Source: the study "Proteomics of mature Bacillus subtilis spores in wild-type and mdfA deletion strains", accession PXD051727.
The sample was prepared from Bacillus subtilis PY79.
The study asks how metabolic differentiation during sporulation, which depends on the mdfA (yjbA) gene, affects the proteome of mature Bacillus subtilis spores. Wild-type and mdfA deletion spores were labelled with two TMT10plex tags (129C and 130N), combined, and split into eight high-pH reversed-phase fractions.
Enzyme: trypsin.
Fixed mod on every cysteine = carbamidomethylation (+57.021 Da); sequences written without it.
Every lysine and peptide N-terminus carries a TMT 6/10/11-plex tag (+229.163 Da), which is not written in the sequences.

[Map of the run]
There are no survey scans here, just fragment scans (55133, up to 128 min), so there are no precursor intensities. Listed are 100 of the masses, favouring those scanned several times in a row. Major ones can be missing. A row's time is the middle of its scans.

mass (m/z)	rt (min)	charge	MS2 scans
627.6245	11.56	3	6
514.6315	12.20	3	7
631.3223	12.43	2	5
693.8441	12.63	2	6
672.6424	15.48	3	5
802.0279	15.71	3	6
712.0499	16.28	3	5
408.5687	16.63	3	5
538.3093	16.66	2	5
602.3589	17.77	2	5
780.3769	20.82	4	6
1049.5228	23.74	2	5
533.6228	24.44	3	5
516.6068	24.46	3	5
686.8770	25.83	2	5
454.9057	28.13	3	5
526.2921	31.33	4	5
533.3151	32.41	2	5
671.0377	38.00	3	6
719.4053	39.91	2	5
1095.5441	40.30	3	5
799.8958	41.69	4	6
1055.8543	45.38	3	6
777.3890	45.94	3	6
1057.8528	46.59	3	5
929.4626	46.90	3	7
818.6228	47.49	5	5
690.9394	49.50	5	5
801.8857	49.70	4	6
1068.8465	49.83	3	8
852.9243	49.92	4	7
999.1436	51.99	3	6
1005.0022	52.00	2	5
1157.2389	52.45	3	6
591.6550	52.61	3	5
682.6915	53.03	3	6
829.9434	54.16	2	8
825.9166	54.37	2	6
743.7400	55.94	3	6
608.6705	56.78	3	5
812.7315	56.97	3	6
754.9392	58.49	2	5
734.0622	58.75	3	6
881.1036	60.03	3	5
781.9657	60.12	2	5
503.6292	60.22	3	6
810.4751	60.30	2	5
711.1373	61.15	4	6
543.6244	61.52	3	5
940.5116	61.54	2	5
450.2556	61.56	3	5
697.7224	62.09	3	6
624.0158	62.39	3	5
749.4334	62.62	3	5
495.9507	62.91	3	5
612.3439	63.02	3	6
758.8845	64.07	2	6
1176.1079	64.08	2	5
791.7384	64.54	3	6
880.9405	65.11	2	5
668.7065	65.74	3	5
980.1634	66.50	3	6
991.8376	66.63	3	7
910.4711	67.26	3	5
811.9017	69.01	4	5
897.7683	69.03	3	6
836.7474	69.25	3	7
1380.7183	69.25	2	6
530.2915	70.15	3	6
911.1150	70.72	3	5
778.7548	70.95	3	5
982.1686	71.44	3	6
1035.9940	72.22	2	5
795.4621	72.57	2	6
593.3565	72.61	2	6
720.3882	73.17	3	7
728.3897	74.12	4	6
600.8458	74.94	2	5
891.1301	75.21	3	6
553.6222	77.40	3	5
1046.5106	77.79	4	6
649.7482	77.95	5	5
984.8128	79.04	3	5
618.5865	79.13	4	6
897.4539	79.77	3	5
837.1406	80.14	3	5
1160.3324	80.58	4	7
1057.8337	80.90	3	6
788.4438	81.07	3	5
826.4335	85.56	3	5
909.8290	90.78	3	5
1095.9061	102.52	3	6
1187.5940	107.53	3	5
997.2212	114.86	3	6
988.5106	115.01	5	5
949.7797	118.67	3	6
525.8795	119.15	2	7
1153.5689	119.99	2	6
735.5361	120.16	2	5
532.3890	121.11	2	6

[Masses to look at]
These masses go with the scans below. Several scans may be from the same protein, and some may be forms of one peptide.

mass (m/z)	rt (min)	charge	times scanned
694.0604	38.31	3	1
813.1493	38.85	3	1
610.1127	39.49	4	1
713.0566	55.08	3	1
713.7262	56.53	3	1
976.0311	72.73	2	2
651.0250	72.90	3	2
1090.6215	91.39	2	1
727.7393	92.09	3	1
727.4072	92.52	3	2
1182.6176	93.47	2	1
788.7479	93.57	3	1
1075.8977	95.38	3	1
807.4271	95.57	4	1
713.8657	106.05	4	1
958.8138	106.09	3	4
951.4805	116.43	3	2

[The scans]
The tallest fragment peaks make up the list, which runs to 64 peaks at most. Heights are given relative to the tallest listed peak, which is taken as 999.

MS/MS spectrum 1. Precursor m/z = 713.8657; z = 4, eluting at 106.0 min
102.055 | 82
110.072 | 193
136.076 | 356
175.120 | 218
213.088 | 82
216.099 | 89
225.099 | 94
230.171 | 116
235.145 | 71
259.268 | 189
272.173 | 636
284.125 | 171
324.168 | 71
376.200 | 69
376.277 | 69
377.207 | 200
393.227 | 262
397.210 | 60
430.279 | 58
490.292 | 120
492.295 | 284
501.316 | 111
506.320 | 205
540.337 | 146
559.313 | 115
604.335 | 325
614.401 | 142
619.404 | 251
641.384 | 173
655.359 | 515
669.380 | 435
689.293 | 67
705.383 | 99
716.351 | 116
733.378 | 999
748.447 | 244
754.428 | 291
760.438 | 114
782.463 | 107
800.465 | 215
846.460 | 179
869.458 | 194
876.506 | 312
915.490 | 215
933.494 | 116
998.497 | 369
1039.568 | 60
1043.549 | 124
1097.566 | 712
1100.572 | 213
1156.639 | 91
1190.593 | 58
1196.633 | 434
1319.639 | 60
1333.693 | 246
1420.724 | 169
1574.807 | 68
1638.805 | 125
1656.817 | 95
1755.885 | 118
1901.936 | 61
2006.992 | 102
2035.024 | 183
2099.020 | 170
ID: M[Oxidation]LNELSQEELSHVVEDVYVFAR 0.99
Protein: Calcium-transporting ATPase (yloB, O34431)
Assigned peaks: 102.055 imm E | 110.072 imm H | 136.076 imm Y | 175.120 y1+ | 216.099 int. SQ | 225.099 int. SH | 230.171 whole tag | 324.168 int. SHV | 376.200 y3-NH3+ | 377.207 b1+ | 393.227 y3+ | 490.292 b2+ | 492.295 y4+ | 540.337 b3-CH4SO+ | 604.335 b3+ | 655.359 y5+ | 669.380 b4-CH4SO+ | 705.383 a4+ | 716.351 b4-NH3+ | 733.378 b4+ | 754.428 y6+ | 782.463 b5-CH4SO+ | 846.460 b5+ | 869.458 y7+ | 915.490 b6-H2O+ | 933.494 b6+ | 998.497 y8+ | 1043.549 b7-H2O+ | 1097.566 y9+ | 1190.593 b8+ | 1196.633 y10+ | 1319.639 b9+ | 1333.693 y11+ | 1420.724 y12+ | 1638.805 b12-H2O+ | 1656.817 b12+ | 1755.885 b13+ | 1901.936 y16-H2O+ | 2006.992 y17+ | 2035.024 b16-CH4SO+ | 2099.020 b16+
Likely co-fragmented peptide: YLIEQYGGADGELAAALR (3+), giving 430.279 y4+ | 501.316 y5+ | 506.320 b2+ | 614.401 y6+ | 619.404 b3+ | 748.447 b4+ | 800.465 y8+ | 876.506 b5+ | 1039.568 b6+ | 1100.572 y12+

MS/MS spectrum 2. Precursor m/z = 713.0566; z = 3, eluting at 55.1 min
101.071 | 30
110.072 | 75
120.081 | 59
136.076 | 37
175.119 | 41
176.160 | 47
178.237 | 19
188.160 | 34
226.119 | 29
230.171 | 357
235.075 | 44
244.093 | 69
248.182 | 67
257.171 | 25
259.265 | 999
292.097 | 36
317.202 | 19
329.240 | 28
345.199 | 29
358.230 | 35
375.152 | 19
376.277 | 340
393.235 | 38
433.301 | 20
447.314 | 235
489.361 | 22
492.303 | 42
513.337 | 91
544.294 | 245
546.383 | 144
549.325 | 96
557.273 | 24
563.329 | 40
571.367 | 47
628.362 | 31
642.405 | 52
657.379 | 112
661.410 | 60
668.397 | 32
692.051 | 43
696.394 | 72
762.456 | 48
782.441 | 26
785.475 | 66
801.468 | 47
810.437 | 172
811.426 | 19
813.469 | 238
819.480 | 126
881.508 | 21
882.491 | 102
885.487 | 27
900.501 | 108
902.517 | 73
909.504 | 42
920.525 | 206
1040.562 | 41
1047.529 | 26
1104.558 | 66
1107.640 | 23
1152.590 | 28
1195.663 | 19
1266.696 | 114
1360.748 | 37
ID: QADIGVSM[Oxidation]GITGTDVAK 0.99
Protein: Calcium-transporting ATPase (yloB, O34431)
Assigned peaks: 101.071 imm Q | 230.171 whole tag | 235.075 int. SM[Oxidation] | 292.097 int. SM[Oxidation]G | 358.230 b1+ | 375.152 int. TGTD | 376.277 y1+ | 447.314 y2+ | 544.294 b3+ | 546.383 y3+ | 657.379 b4+ | 661.410 y4+ | 696.394 b5-H2O+ | 762.456 y5+ | 785.475 a6+ | 801.468 y6-H2O+ | 813.469 b6+ | 819.480 y6+ | 882.491 b7-H2O+ | 900.501 b7+ | 902.517 y7-H2O+ | 920.525 y7+ | 1040.562 b9-CH4SO+ | 1047.529 b8+ | 1104.558 b9+

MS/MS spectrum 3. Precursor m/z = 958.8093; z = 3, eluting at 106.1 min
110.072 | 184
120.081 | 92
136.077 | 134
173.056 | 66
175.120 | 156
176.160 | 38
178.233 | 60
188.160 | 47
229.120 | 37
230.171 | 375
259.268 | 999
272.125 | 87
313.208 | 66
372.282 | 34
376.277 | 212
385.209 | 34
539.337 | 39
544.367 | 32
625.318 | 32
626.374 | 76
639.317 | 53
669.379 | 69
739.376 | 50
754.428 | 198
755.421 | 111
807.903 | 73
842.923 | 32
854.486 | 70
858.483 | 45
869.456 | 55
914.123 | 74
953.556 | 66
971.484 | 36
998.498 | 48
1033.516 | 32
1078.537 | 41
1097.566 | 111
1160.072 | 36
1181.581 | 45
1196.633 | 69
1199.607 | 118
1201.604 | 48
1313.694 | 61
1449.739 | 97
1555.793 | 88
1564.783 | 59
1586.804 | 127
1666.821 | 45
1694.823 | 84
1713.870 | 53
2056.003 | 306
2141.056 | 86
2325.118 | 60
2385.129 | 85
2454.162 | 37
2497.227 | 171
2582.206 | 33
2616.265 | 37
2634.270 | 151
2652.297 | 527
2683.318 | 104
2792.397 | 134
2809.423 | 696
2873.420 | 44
ID: M[Oxidation]LNELSQEELSHVVEDVYVFAR with a sodium ion in place of a proton (+21.982 Da) (unlocalised) 0.40
Protein: Calcium-transporting ATPase (yloB, O34431), if the peptide is right
Assigned peaks: 110.072 imm H | 120.081 imm F | 136.077 imm Y | 175.120 y1+ | 230.171 whole tag | 669.379 b4-CH4SO+ | 754.428 y6+ | 842.923 y14++ | 869.456 y7+ | 998.498 y8+ | 1097.566 y9+ | 1196.633 y10+ | 1666.821 y14-H2O+ | 1713.870 b13-CH4SO+ | 2385.129 y20+

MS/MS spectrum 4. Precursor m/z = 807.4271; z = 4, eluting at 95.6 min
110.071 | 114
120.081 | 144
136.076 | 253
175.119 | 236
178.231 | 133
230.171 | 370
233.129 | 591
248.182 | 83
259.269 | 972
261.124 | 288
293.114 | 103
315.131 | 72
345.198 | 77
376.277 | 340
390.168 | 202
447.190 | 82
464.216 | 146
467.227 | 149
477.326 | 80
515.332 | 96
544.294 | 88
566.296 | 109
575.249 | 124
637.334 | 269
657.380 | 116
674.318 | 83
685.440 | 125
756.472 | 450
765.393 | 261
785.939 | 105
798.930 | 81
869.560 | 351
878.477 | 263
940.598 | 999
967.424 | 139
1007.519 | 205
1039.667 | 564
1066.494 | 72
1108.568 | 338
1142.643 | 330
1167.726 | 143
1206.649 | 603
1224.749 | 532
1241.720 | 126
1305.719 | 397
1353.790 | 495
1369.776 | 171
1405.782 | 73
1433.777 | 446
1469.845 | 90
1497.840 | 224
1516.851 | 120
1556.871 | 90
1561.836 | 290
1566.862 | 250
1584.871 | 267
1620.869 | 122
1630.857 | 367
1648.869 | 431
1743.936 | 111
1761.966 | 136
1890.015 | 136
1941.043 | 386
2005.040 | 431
ID: DLM[Oxidation]EKDVQQSIQDLTELQAVYER with an M+1 precursor 0.99
Protein: Spore coat protein F-like protein YraG (yraG, O07919)
Assigned peaks: 136.076 imm Y | 175.119 y1+ | 230.171 whole tag | 345.198 b1+ | 467.227 y3+ | 566.296 y4+ | 637.334 y5+ | 765.393 y6+ | 878.477 y7+ | 1007.519 y8+ | 1108.568 y9+ | 1142.643 b6-CH4SO+ | 1206.649 b6+ | 1241.720 b7-CH4SO+ | 1305.719 b7+ | 1369.776 b8-CH4SO+ | 1405.782 a8+ | 1433.777 b8+ | 1497.840 b9-CH4SO+ | 1561.836 b9+ | 1584.871 b10-CH4SO+ | 1620.869 a10+ | 1630.857 b10-H2O+ | 1648.869 b10+ | 1743.936 b11-H2O+ | 1761.966 b11+ | 1890.015 b12+ | 1941.043 b13-CH4SO+ | 2005.040 b13+

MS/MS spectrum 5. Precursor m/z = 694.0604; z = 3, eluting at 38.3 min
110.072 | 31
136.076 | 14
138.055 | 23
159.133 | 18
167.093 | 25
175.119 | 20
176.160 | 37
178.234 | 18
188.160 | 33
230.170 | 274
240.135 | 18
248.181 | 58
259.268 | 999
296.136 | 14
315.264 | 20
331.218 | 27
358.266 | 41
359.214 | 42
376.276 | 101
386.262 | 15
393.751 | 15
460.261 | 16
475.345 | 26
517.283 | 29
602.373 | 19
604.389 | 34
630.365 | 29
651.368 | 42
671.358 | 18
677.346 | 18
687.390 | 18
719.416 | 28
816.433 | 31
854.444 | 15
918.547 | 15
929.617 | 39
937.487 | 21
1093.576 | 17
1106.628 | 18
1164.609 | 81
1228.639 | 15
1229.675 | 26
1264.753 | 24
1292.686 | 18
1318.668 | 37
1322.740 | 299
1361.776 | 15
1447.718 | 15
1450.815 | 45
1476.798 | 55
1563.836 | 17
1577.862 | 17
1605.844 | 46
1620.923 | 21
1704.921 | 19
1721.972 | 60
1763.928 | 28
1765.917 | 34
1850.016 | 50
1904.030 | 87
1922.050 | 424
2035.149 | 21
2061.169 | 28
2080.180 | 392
ID: ETGIGESTKDEVK 0.99
Protein: PTS system trehalose-specific EIIBC component (treP, P39794)
Assigned peaks: 230.170 whole tag | 331.218 a1+ | 358.266 y1-H2O+ | 359.214 b1+ | 376.276 y1+ | 460.261 b2+ | 475.345 y2+ | 517.283 b3+ | 602.373 a4+ | 604.389 y3+ | 630.365 b4+ | 687.390 b5+ | 719.416 y4+ | 816.433 b6+ | 1264.753 y7+ | 1361.776 b9+ | 1450.815 y9+ | 1476.798 b10+ | 1605.844 b11+ | 1620.923 y11+ | 1704.921 b12+ | 1721.972 y12+ | 2080.180 parent+

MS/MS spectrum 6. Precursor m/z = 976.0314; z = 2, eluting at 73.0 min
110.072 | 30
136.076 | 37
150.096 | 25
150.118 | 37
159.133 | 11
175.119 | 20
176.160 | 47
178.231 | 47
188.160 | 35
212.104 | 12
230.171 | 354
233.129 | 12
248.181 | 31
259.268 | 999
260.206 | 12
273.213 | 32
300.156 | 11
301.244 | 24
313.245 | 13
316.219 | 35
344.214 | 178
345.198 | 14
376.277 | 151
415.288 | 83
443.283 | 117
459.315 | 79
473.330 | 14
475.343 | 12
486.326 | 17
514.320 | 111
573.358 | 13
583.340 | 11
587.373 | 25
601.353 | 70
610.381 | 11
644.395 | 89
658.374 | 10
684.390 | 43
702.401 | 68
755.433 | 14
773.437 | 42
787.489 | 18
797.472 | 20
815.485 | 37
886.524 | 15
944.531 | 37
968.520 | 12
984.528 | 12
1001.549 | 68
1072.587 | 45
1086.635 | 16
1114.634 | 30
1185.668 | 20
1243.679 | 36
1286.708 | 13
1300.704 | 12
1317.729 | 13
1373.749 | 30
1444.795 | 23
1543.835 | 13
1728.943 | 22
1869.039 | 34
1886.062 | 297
ID: NVASTLEGLEGQM[Oxidation]K 0.99
Protein: UPF0478 protein YtxG (ytxG, P40779)
Assigned peaks: 230.171 whole tag | 300.156 int. LEG | 316.219 a1+ | 344.214 b1+ | 376.277 y1+ | 415.288 a2+ | 443.283 b2+ | 459.315 y2-CH4SO+ | 486.326 a3+ | 514.320 b3+ | 573.358 a4+ | 583.340 b4-H2O+ | 587.373 y3-CH4SO+ | 601.353 b4+ | 644.395 y4-CH4SO+ | 684.390 b5-H2O+ | 702.401 b5+ | 773.437 y5-CH4SO+ | 787.489 a6+ | 797.472 b6-H2O+ | 815.485 b6+ | 886.524 y6-CH4SO+ | 944.531 b7+ | 984.528 b8-NH3+ | 1001.549 b8+ | 1072.587 y8-CH4SO+ | 1086.635 a9+ | 1114.634 b9+ | 1185.668 y9-CH4SO+ | 1243.679 b10+ | 1300.704 b11+ | 1373.749 y11-CH4SO+ | 1444.795 y12-CH4SO+

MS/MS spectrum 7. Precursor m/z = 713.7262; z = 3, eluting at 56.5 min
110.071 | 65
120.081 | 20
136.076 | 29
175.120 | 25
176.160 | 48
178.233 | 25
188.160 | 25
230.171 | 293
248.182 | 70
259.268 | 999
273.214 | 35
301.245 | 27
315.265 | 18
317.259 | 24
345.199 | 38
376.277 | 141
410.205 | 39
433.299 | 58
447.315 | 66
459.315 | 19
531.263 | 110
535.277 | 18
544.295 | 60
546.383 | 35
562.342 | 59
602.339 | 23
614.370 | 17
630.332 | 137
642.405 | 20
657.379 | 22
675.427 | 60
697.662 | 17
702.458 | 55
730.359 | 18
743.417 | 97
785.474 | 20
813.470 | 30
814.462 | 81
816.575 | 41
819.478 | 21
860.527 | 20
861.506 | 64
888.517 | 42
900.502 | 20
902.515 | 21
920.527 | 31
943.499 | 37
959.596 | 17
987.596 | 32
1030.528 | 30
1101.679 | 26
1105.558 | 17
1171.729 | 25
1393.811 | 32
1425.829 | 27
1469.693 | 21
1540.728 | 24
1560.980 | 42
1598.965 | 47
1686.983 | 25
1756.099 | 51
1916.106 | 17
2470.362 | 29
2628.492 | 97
ID: QADIGVSM[Oxidation]GITGTDVAK with an M+2 precursor 0.90
Protein: Calcium-transporting ATPase (yloB, O34431)
Assigned peaks: 230.171 whole tag | 376.277 y1+ | 447.315 y2+ | 544.295 b3+ | 546.383 y3+ | 657.379 b4+ | 785.474 a6+ | 813.470 b6+ | 819.478 y6+ | 900.502 b7+ | 902.515 y7-H2O+ | 920.527 y7+

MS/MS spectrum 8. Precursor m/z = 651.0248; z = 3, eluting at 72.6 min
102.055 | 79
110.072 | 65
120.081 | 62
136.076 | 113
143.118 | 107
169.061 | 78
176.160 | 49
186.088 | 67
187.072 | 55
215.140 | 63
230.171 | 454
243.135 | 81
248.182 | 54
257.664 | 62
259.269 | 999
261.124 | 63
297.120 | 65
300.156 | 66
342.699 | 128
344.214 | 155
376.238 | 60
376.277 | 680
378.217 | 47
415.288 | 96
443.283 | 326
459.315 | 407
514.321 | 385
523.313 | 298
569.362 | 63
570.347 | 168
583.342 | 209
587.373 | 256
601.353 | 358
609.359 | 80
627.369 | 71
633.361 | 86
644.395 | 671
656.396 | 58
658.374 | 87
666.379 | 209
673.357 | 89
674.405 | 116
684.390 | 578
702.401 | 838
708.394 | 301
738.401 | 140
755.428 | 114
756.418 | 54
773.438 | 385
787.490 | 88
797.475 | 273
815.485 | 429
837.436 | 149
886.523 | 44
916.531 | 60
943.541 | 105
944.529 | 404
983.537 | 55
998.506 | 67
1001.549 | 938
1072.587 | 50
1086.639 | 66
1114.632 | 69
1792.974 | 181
Same neutral mass as scan 6, at another charge and at about the same time. Recurring here: that scan's b3+, b4+, b5+, b6+, b7+, b8+, b9+ and y1+.
ID: NVASTLEGLEGQM[Oxidation]K 0.99
Protein: UPF0478 protein YtxG (ytxG, P40779)
Assigned peaks: 102.055 imm E | 169.061 int. EG-H2O | 186.088 int. GQ | 187.072 int. EG | 215.140 int. TL | 230.171 whole tag | 243.135 int. LE | 300.156 int. LEG | 344.214 b1+ | 376.277 y1+ | 415.288 a2+ | 443.283 b2+ | 459.315 y2-CH4SO+ | 514.321 b3+ | 523.313 y2+ | 583.342 b4-H2O+ | 587.373 y3-CH4SO+ | 601.353 b4+ | 633.361 y3-H2O+ | 644.395 y4-CH4SO+ | 674.405 a5+ | 684.390 b5-H2O+ | 702.401 b5+ | 708.394 y4+ | 773.438 y5-CH4SO+ | 787.490 a6+ | 797.475 b6-H2O+ | 815.485 b6+ | 837.436 y5+ | 886.523 y6-CH4SO+ | 916.531 a7+ | 943.541 y7-CH4SO+ | 944.529 b7+ | 983.537 b8-H2O+ | 1001.549 b8+ | 1072.587 y8-CH4SO+ | 1086.639 a9+ | 1114.632 b9+

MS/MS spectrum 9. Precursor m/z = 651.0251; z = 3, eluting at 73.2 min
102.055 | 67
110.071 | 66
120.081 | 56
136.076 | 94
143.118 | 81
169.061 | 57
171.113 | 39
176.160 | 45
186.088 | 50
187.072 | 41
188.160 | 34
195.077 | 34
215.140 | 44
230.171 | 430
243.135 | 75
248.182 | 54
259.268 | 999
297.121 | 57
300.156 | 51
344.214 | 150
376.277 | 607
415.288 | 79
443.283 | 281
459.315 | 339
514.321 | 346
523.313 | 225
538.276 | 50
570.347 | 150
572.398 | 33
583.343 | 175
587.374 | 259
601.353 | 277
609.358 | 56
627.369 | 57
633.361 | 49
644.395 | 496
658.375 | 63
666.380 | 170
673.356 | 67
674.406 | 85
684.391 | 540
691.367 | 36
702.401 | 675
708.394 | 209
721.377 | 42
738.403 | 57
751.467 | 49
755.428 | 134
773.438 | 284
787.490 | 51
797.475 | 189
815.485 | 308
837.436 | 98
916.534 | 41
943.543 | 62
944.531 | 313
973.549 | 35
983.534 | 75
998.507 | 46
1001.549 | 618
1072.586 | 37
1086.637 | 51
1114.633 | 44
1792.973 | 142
Same precursor as scan 8. Shared peaks include that scan's b6+, b7+, b8+, b9+, y1+, y2+, y4+ and y5+.
ID: NVASTLEGLEGQM[Oxidation]K 0.99
Protein: UPF0478 protein YtxG (ytxG, P40779)
Assigned peaks: 102.055 imm E | 143.118 int. VA-CO | 169.061 int. EG-H2O | 171.113 int. VA | 186.088 int. GQ | 187.072 int. EG | 215.140 int. TL | 230.171 whole tag | 243.135 int. LE | 300.156 int. LEG | 344.214 b1+ | 376.277 y1+ | 415.288 a2+ | 443.283 b2+ | 459.315 y2-CH4SO+ | 514.321 b3+ | 523.313 y2+ | 583.343 b4-H2O+ | 587.374 y3-CH4SO+ | 601.353 b4+ | 633.361 y3-H2O+ | 644.395 y4-CH4SO+ | 674.406 a5+ | 684.391 b5-H2O+ | 691.367 y4-NH3+ | 702.401 b5+ | 708.394 y4+ | 773.438 y5-CH4SO+ | 787.490 a6+ | 797.475 b6-H2O+ | 815.485 b6+ | 837.436 y5+ | 916.534 a7+ | 943.543 y7-CH4SO+ | 944.531 b7+ | 973.549 a8+ | 983.534 b8-H2O+ | 1001.549 b8+ | 1072.586 y8-CH4SO+ | 1086.637 a9+ | 1114.633 b9+

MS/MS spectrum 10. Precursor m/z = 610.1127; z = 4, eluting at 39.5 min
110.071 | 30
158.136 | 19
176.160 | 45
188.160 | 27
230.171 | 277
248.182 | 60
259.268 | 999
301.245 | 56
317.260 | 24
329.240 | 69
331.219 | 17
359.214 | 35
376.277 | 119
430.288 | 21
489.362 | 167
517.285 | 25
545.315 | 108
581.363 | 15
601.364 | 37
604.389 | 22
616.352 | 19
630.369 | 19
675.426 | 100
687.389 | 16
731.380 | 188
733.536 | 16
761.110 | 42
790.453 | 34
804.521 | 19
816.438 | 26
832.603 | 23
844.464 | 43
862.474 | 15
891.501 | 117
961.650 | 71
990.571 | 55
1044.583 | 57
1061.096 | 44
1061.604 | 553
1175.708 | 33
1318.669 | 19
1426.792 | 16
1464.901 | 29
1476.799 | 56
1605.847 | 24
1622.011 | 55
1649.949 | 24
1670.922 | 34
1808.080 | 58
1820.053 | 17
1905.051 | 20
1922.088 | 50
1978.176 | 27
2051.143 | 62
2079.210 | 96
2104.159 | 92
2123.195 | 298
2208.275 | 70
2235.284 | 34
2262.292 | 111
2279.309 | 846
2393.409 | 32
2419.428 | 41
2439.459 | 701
Compared with scan 5, this peptide measures about 357.26 Da heavier. The peaks in common include that scan's b1+, b3+, b4+, b5+, b6+, b10+, b11+ and y1+. Moved by the same mass: scan 5's y2+ to 832.603 (y3+ here), y3+ to 961.650 (y4+ here), y7+ to 1622.011 (y8+ here), y9+ to 1808.080 (y10+ here), y11+ to 1978.176 (y12+ here).
ID: ETGIGESTKDEVKK 0.90
Protein: PTS system trehalose-specific EIIBC component (treP, P39794)
Assigned peaks: 230.171 whole tag | 331.219 a1+ | 359.214 b1+ | 376.277 y1+ | 517.285 b3+ | 630.369 b4+ | 687.389 b5+ | 733.536 y2+ | 816.438 b6+ | 832.603 y3+ | 961.650 y4+ | 1476.799 b10+ | 1605.847 b11+ | 1622.011 y8+ | 1808.080 y10+ | 1978.176 y12+
Likely co-fragmented peptide: VTDADIK (2+), giving 430.288 b2+ | 489.362 y2+ | 545.315 b3+ | 604.389 y3+ | 616.352 b4+ | 675.426 y4+ | 731.380 b5+ | 790.453 y5+ | 844.464 b6+ | 891.501 y6+

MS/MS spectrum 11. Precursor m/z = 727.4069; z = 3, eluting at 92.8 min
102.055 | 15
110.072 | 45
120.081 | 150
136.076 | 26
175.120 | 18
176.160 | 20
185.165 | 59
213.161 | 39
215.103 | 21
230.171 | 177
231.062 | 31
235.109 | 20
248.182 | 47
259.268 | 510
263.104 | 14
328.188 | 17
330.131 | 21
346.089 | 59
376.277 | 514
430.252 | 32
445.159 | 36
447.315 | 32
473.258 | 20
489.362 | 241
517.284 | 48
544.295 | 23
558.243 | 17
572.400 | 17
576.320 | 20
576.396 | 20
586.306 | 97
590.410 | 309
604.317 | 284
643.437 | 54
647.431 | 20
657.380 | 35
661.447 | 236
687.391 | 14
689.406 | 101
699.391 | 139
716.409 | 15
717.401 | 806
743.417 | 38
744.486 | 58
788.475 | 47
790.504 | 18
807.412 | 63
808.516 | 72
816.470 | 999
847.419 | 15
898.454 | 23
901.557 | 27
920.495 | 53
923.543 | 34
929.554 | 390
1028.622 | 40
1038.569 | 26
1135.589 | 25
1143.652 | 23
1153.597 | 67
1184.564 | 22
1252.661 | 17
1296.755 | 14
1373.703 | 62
ID: EASSLVLVDDNFATIK 0.90
Protein: Calcium-transporting ATPase (yloB, O34431)
Assigned peaks: 102.055 imm E | 120.081 imm F | 185.165 int. LV-CO | 213.161 int. LV | 215.103 int. VD | 230.171 whole tag | 231.062 int. DD | 328.188 int. LVD | 330.131 int. VDD | 376.277 y1+ | 430.252 b2+ | 489.362 y2+ | 517.284 b3+ | 572.400 y3-H2O+ | 576.320 a4+ | 586.306 b4-H2O+ | 590.410 y3+ | 604.317 b4+ | 643.437 y4-H2O+ | 661.447 y4+ | 689.406 a5+ | 699.391 b5-H2O+ | 717.401 b5+ | 788.475 a6+ | 790.504 y5-H2O+ | 808.516 y5+ | 816.470 b6+ | 901.557 a7+ | 929.554 b7+ | 1028.622 b8+ | 1135.589 y8-NH3+ | 1143.652 b9+

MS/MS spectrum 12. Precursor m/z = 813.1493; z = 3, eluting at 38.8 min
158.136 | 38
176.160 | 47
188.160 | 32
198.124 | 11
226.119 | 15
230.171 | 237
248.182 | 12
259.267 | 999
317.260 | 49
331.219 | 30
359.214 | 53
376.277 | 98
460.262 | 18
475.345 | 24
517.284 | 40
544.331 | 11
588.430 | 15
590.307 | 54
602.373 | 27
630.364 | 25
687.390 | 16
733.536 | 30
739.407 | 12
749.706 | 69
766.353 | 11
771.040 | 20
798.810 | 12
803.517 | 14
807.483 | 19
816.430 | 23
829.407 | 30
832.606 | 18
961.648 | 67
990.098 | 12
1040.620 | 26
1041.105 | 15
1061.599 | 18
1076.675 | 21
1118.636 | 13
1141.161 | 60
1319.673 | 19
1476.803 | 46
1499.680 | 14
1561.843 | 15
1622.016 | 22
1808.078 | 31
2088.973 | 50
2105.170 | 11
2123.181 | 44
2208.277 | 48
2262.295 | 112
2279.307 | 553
Same neutral mass as scan 10, at another charge. Shared peaks include scan 10's b6+, b10+, y1+, y2+, y3+, y4+, y8+ and y10+.
ID: ETGIGESTKDEVKK 0.99
Protein: PTS system trehalose-specific EIIBC component (treP, P39794)
Assigned peaks: 230.171 whole tag | 331.219 a1+ | 359.214 b1+ | 376.277 y1+ | 460.262 b2+ | 517.284 b3+ | 602.373 a4+ | 630.364 b4+ | 687.390 b5+ | 733.536 y2+ | 807.483 parent-NH3+++ | 816.430 b6+ | 832.606 y3+ | 961.648 y4+ | 1076.675 y5+ | 1476.803 b10+ | 1622.016 y8+ | 1808.078 y10+

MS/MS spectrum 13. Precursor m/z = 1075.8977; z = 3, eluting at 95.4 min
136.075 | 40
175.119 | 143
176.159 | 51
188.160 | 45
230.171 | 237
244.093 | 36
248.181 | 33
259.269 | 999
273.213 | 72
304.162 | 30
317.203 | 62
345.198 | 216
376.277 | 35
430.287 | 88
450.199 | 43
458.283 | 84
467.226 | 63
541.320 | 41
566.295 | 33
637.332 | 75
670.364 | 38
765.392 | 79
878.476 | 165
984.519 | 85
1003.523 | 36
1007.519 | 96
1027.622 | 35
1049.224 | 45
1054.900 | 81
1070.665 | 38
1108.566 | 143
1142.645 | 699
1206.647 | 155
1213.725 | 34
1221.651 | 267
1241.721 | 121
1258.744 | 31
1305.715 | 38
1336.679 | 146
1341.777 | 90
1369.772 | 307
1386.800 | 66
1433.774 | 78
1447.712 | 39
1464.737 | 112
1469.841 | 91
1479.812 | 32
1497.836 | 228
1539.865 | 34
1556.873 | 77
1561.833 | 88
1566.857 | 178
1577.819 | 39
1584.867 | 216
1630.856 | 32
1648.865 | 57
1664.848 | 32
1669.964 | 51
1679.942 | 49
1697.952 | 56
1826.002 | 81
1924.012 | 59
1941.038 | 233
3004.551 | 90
ID: DLM[Oxidation]EKDVQQSIQDLTELQAVYER 0.99
Protein: Spore coat protein F-like protein YraG (yraG, O07919)
Assigned peaks: 136.075 imm Y | 175.119 y1+ | 230.171 whole tag | 304.162 y2+ | 317.203 a1+ | 345.198 b1+ | 430.287 a2+ | 450.199 y3-NH3+ | 458.283 b2+ | 467.226 y3+ | 541.320 b3-CH4SO+ | 566.295 y4+ | 637.332 y5+ | 670.364 b4-CH4SO+ | 765.392 y6+ | 878.476 y7+ | 1007.519 y8+ | 1027.622 b5-CH4SO+ | 1108.566 y9+ | 1142.645 b6-CH4SO+ | 1206.647 b6+ | 1221.651 y10+ | 1241.721 b7-CH4SO+ | 1305.715 b7+ | 1336.679 y11+ | 1369.772 b8-CH4SO+ | 1433.774 b8+ | 1447.712 y12-NH3+ | 1464.737 y12+ | 1497.836 b9-CH4SO+ | 1561.833 b9+ | 1577.819 y13+ | 1584.867 b10-CH4SO+ | 1630.856 b10-H2O+ | 1648.865 b10+ | 1664.848 y14+ | 1697.952 b11-CH4SO+ | 1826.002 b12-CH4SO+ | 1941.038 b13-CH4SO+

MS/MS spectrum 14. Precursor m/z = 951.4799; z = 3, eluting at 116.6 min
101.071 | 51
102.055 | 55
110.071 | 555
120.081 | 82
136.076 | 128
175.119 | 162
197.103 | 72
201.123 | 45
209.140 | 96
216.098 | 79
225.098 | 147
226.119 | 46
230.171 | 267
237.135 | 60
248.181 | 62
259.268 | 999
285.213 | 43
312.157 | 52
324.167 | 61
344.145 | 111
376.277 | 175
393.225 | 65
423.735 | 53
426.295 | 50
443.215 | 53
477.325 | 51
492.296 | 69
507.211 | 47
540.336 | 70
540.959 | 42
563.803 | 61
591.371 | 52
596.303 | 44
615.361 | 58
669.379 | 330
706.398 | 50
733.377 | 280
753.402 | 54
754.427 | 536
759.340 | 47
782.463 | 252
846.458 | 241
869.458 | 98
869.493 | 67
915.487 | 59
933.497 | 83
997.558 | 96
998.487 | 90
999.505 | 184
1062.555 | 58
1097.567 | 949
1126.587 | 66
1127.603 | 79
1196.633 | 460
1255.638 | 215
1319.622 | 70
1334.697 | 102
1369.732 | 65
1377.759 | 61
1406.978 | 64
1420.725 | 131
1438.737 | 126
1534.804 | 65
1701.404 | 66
Same neutral mass as scan 1, at another charge, but 11 min later. Recurring here: that scan's y3+, y4+, y6+, y7+, y8+, y9+, y10+ and y12+.
ID: M[Oxidation]LNELSQEELSHVVEDVYVFAR 0.99
Protein: Calcium-transporting ATPase (yloB, O34431)
Assigned peaks: 101.071 imm Q | 102.055 imm E | 110.071 imm H | 120.081 imm F | 136.076 imm Y | 175.119 y1+ | 197.103 int. SH-CO | 201.123 int. LS | 209.140 int. HV-CO | 216.098 int. SQ | 225.098 int. SH | 230.171 whole tag | 237.135 int. HV | 324.167 int. SHV | 344.145 int. VED | 393.225 y3+ | 426.295 b2-CH4SO+ | 443.215 int. VVED | 492.296 y4+ | 507.211 int. EDVY | 540.336 b3-CH4SO+ | 669.379 b4-CH4SO+ | 733.377 b4+ | 754.427 y6+ | 782.463 b5-CH4SO+ | 846.458 b5+ | 869.458 y7+ | 869.493 b6-CH4SO+ | 915.487 b6-H2O+ | 933.497 b6+ | 997.558 b7-CH4SO+ | 998.487 y8+ | 1097.567 y9+ | 1196.633 y10+ | 1255.638 b9-CH4SO+ | 1420.725 y12+

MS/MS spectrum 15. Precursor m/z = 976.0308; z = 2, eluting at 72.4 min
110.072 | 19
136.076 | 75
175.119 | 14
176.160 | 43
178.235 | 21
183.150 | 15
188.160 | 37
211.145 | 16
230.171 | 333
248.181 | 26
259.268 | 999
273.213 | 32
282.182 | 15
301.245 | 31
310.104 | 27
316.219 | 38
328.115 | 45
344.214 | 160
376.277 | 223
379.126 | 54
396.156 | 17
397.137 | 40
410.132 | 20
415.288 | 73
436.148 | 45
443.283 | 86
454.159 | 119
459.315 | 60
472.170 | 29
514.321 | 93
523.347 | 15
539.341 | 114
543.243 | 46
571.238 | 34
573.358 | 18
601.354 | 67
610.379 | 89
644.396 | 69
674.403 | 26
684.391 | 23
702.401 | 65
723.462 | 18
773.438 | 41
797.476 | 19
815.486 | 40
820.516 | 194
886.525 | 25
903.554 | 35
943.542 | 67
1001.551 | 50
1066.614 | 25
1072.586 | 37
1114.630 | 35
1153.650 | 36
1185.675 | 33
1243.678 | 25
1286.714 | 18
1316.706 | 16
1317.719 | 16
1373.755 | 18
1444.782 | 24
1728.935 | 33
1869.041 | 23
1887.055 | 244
The same precursor as scan 6. Shared peaks include that scan's b3+, b4+, b5+, b6+, b8+, b9+, b10+ and y1+.
ID: NVASTLEGLEGQM[Oxidation]K 0.99
Protein: UPF0478 protein YtxG (ytxG, P40779)
Assigned peaks: 230.171 whole tag | 316.219 a1+ | 344.214 b1+ | 376.277 y1+ | 415.288 a2+ | 443.283 b2+ | 459.315 y2-CH4SO+ | 514.321 b3+ | 573.358 a4+ | 601.354 b4+ | 644.396 y4-CH4SO+ | 674.403 a5+ | 684.391 b5-H2O+ | 702.401 b5+ | 773.438 y5-CH4SO+ | 797.476 b6-H2O+ | 815.486 b6+ | 886.525 y6-CH4SO+ | 943.542 y7-CH4SO+ | 1001.551 b8+ | 1072.586 y8-CH4SO+ | 1114.630 b9+ | 1185.675 y9-CH4SO+ | 1243.678 b10+ | 1286.714 y10-CH4SO+ | 1373.755 y11-CH4SO+ | 1444.782 y12-CH4SO+

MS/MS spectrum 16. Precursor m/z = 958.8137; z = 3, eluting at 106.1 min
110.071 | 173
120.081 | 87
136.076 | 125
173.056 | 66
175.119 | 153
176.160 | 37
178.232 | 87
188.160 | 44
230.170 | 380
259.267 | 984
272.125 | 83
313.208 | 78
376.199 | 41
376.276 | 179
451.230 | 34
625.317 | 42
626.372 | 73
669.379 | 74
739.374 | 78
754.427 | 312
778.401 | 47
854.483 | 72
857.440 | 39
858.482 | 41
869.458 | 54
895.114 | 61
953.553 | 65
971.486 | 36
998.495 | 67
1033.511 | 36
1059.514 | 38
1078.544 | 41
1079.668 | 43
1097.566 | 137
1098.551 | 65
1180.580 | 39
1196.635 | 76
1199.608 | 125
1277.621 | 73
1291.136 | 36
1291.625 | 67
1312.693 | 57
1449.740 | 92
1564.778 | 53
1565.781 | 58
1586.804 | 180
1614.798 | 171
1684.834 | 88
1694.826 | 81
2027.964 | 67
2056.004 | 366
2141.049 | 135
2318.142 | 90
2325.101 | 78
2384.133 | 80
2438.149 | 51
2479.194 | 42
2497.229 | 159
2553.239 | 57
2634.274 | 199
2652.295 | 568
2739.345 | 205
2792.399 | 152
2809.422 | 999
ID: M[Oxidation]LNELSQEELSHVVEDVYVFAR + a sodium ion in place of a proton (+21.982 Da) (site open) 0.40
Protein: Calcium-transporting ATPase (yloB, O34431), if the peptide is right
Assigned peaks: 110.071 imm H | 120.081 imm F | 136.076 imm Y | 175.119 y1+ | 230.170 whole tag | 376.199 y3-NH3+ | 669.379 b4-CH4SO+ | 754.427 y6+ | 869.458 y7+ | 998.495 y8+ | 1097.566 y9+ | 1196.635 y10+ | 1277.621 b9-CH4SO+ | 1614.798 b12-CH4SO+ | 1684.834 y14+

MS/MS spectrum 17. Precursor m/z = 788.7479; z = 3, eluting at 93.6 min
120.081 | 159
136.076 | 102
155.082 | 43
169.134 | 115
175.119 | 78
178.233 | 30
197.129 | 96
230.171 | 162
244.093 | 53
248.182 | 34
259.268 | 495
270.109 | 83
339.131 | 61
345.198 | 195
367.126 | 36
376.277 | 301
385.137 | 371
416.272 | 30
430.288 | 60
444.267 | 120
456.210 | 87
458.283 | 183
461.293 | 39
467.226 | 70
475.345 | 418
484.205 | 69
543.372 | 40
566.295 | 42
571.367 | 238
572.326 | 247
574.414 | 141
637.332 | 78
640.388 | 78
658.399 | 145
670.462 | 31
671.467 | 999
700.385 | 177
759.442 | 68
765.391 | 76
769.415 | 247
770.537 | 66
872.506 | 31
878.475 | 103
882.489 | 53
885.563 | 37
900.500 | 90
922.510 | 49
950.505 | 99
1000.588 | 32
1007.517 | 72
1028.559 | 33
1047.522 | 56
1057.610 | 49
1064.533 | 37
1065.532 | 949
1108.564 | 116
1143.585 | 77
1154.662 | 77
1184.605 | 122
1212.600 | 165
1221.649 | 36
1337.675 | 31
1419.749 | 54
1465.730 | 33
Relative to scan 13, this peptide measures about 861.45 Da lighter. Shared peaks include scan 13's y3+, y4+, y5+, y6+, y7+, y8+, y9+ and y10+. Moved by the same mass: that scan's b7+ to 444.267 (b2+ here), b8+ to 572.326 (b3+ here), b9+ to 700.385 (b4+ here).
ID: DVQQSIQDLTELQAVYER 0.99
Protein: Spore coat protein F-like protein YraG (yraG, O07919)
Assigned peaks: 136.076 imm Y | 175.119 y1+ | 230.171 whole tag | 345.198 b1+ | 416.272 a2+ | 444.267 b2+ | 467.226 y3+ | 566.295 y4+ | 572.326 b3+ | 637.332 y5+ | 700.385 b4+ | 765.391 y6+ | 872.506 a6+ | 878.475 y7+ | 882.489 b6-H2O+ | 900.500 b6+ | 1007.517 y8+ | 1028.559 b7+ | 1108.564 y9+ | 1143.585 b8+ | 1221.649 y10+
Likely co-fragmented peptide: DLLSEYDFPGDDVPVVK (3+), giving 376.277 y1+ | 458.283 b2+ | 475.345 y2+ | 571.367 b3+ | 574.414 y3+ | 658.399 b4+ | 671.467 y4+ | 770.537 y5+ | 885.563 y6+ | 950.505 b6+ | 1000.588 y7+ | 1057.610 y8+ | 1065.532 b7+ | 1154.662 y9+ | 1212.600 b8+

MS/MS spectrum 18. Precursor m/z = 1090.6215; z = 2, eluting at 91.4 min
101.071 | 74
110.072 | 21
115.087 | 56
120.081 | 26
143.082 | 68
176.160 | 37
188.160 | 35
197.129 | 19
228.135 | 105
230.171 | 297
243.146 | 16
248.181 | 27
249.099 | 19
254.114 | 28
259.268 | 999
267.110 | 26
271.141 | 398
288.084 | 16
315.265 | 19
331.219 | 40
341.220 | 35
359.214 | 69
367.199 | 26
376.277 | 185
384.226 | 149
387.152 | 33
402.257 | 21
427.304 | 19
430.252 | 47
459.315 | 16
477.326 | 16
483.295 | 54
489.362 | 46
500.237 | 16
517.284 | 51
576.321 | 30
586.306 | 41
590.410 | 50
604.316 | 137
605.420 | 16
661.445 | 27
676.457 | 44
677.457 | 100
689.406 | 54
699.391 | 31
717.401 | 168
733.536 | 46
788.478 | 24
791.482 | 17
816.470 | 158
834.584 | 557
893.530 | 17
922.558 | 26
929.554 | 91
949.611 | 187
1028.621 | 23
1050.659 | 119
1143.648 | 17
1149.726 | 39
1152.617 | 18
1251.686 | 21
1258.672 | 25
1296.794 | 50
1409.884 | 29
Same neutral mass as scan 11, at another charge. The peaks in common include scan 11's b6+, b7+, b8+, b9+, y1+, y2+, y3+ and y4+.
ID: EASSLVLVDDNFATIK 0.90
Protein: Calcium-transporting ATPase (yloB, O34431)
Assigned peaks: 120.081 imm F | 230.171 whole tag | 331.219 a1+ | 359.214 b1+ | 376.277 y1+ | 402.257 a2+ | 430.252 b2+ | 489.362 y2+ | 517.284 b3+ | 576.321 a4+ | 586.306 b4-H2O+ | 590.410 y3+ | 604.316 b4+ | 661.445 y4+ | 689.406 a5+ | 699.391 b5-H2O+ | 717.401 b5+ | 788.478 a6+ | 791.482 y5-NH3+ | 816.470 b6+ | 922.558 y6+ | 929.554 b7+ | 1028.621 b8+ | 1143.648 b9+ | 1152.617 y8+ | 1251.686 y9+ | 1258.672 b10+

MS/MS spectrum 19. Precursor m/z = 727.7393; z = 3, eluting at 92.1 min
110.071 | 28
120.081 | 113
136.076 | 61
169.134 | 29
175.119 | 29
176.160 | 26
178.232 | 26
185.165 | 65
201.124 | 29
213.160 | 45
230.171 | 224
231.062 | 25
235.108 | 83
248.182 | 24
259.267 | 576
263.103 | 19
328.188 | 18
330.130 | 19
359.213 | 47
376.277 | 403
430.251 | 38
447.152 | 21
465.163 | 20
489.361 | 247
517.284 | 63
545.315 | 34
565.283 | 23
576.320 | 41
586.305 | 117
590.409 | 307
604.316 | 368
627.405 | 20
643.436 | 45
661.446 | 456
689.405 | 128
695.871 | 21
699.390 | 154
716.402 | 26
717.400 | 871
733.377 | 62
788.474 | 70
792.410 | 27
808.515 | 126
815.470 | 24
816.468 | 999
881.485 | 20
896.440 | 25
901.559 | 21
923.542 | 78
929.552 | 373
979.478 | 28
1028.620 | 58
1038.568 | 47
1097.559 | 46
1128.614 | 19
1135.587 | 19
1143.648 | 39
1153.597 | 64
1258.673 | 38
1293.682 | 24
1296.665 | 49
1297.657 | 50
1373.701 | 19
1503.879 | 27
Compared with scan 18, this peptide measures about 0.97 Da heavier. The peaks in common include that scan's b7+, b8+, b9+, b10+, y1+, y2+, y3+ and y4+. Moved by the same mass: that scan's y6+ to 923.542, y8+ to 1153.597.
ID: EASSLVLVDDN[Deamidated]FATIK 0.99
Protein: Calcium-transporting ATPase (yloB, O34431)
Assigned peaks: 120.081 imm F | 185.165 int. LV-CO | 201.124 int. SL | 213.160 int. LV | 230.171 whole tag | 231.062 int. DD | 235.108 int. N[Deamidated]F-CO | 263.103 int. N[Deamidated]F | 328.188 int. LVD | 330.130 int. VDD | 359.213 b1+ | 376.277 y1+ | 430.251 b2+ | 489.361 y2+ | 517.284 b3+ | 576.320 a4+ | 586.305 b4-H2O+ | 590.409 y3+ | 604.316 b4+ | 643.436 y4-H2O+ | 661.446 y4+ | 689.405 a5+ | 699.390 b5-H2O+ | 717.400 b5+ | 788.474 a6+ | 808.515 y5+ | 816.468 b6+ | 901.559 a7+ | 923.542 y6+ | 929.552 b7+ | 1028.620 b8+ | 1038.568 y7+ | 1135.587 y8-H2O+ | 1143.648 b9+ | 1153.597 y8+ | 1258.673 b10+ | 1373.701 b11+

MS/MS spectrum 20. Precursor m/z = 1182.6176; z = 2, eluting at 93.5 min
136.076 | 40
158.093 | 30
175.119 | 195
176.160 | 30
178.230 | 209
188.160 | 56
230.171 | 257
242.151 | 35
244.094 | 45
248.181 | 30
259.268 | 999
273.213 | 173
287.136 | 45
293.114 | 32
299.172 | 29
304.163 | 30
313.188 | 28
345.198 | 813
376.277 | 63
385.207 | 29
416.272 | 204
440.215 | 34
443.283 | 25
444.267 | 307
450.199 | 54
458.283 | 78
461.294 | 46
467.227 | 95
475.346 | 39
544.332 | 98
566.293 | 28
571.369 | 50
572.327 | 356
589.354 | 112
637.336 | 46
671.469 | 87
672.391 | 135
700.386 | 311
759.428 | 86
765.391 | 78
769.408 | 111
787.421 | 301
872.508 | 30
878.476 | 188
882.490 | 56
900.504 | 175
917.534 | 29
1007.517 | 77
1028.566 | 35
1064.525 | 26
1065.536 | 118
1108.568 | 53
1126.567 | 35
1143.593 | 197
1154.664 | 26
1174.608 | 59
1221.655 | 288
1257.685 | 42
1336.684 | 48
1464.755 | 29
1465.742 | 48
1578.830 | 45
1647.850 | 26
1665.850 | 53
The same neutral mass as scan 17, in a different charge state and at about the same time. Shared peaks include that scan's y3+, y4+, y5+, y6+, y7+, y8+, y9+ and y10+.
ID: DVQQSIQDLTELQAVYER 0.99
Protein: Spore coat protein F-like protein YraG (yraG, O07919)
Assigned peaks: 136.076 imm Y | 158.093 y1-NH3+ | 175.119 y1+ | 230.171 whole tag | 242.151 int. IQ | 244.094 int. QD | 287.136 y2-NH3+ | 293.114 int. YE | 299.172 int. QAV | 304.163 y2+ | 313.188 int. LQA | 345.198 b1+ | 416.272 a2+ | 444.267 b2+ | 450.199 y3-NH3+ | 467.227 y3+ | 544.332 a3+ | 566.293 y4+ | 572.327 b3+ | 637.336 y5+ | 672.391 a4+ | 700.386 b4+ | 759.428 a5+ | 765.391 y6+ | 769.408 b5-H2O+ | 787.421 b5+ | 872.508 a6+ | 878.476 y7+ | 882.490 b6-H2O+ | 900.504 b6+ | 1007.517 y8+ | 1028.566 b7+ | 1108.568 y9+ | 1126.567 b8-NH3+ | 1143.593 b8+ | 1221.655 y10+ | 1336.684 y11+ | 1464.755 y12+ | 1647.850 y14-NH3+

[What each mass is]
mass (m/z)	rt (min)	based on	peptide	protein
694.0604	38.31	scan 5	ETGIGESTKDEVK	treP
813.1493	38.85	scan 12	ETGIGESTKDEVKK	treP
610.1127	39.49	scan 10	ETGIGESTKDEVKK	treP
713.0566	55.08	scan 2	QADIGVSM[Oxidation]GITGTDVAK	yloB
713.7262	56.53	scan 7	QADIGVSM[Oxidation]GITGTDVAK with an M+2 precursor	yloB
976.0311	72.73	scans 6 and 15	NVASTLEGLEGQM[Oxidation]K	ytxG
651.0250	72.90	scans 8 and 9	NVASTLEGLEGQM[Oxidation]K	ytxG
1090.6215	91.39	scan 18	EASSLVLVDDNFATIK	yloB
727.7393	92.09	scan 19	EASSLVLVDDN[Deamidated]FATIK	yloB
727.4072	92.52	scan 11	EASSLVLVDDNFATIK	yloB
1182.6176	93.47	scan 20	DVQQSIQDLTELQAVYER	yraG
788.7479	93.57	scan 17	DVQQSIQDLTELQAVYER	yraG
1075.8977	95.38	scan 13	DLM[Oxidation]EKDVQQSIQDLTELQAVYER	yraG
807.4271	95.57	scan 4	DLM[Oxidation]EKDVQQSIQDLTELQAVYER with an M+1 precursor	yraG
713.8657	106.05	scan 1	M[Oxidation]LNELSQEELSHVVEDVYVFAR	yloB
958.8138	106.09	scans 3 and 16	M[Oxidation]LNELSQEELSHVVEDVYVFAR plus a sodium ion in place of a proton (+21.982 Da), site not determined (only a guess)	yloB, if the peptide is right
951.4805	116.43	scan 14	M[Oxidation]LNELSQEELSHVVEDVYVFAR	yloB

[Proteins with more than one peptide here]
- Scans 1, 2, 7, 11, 14, 18 and 19: 3 peptides of Calcium-transporting ATPase (yloB, O34431). These scans cover residues 587-608 and 643-675 of its 890 residues. Scans 3 and 16 may belong here too.
- Scans 4, 13, 17 and 20: 2 peptides of Spore coat protein F-like protein YraG (yraG, O07919). These scans cover residues 42-64 of its 81 residues.
- Scans 5, 10 and 12: 2 peptides of PTS system trehalose-specific EIIBC component (treP, P39794). These scans cover residues 81-94 of its 470 residues.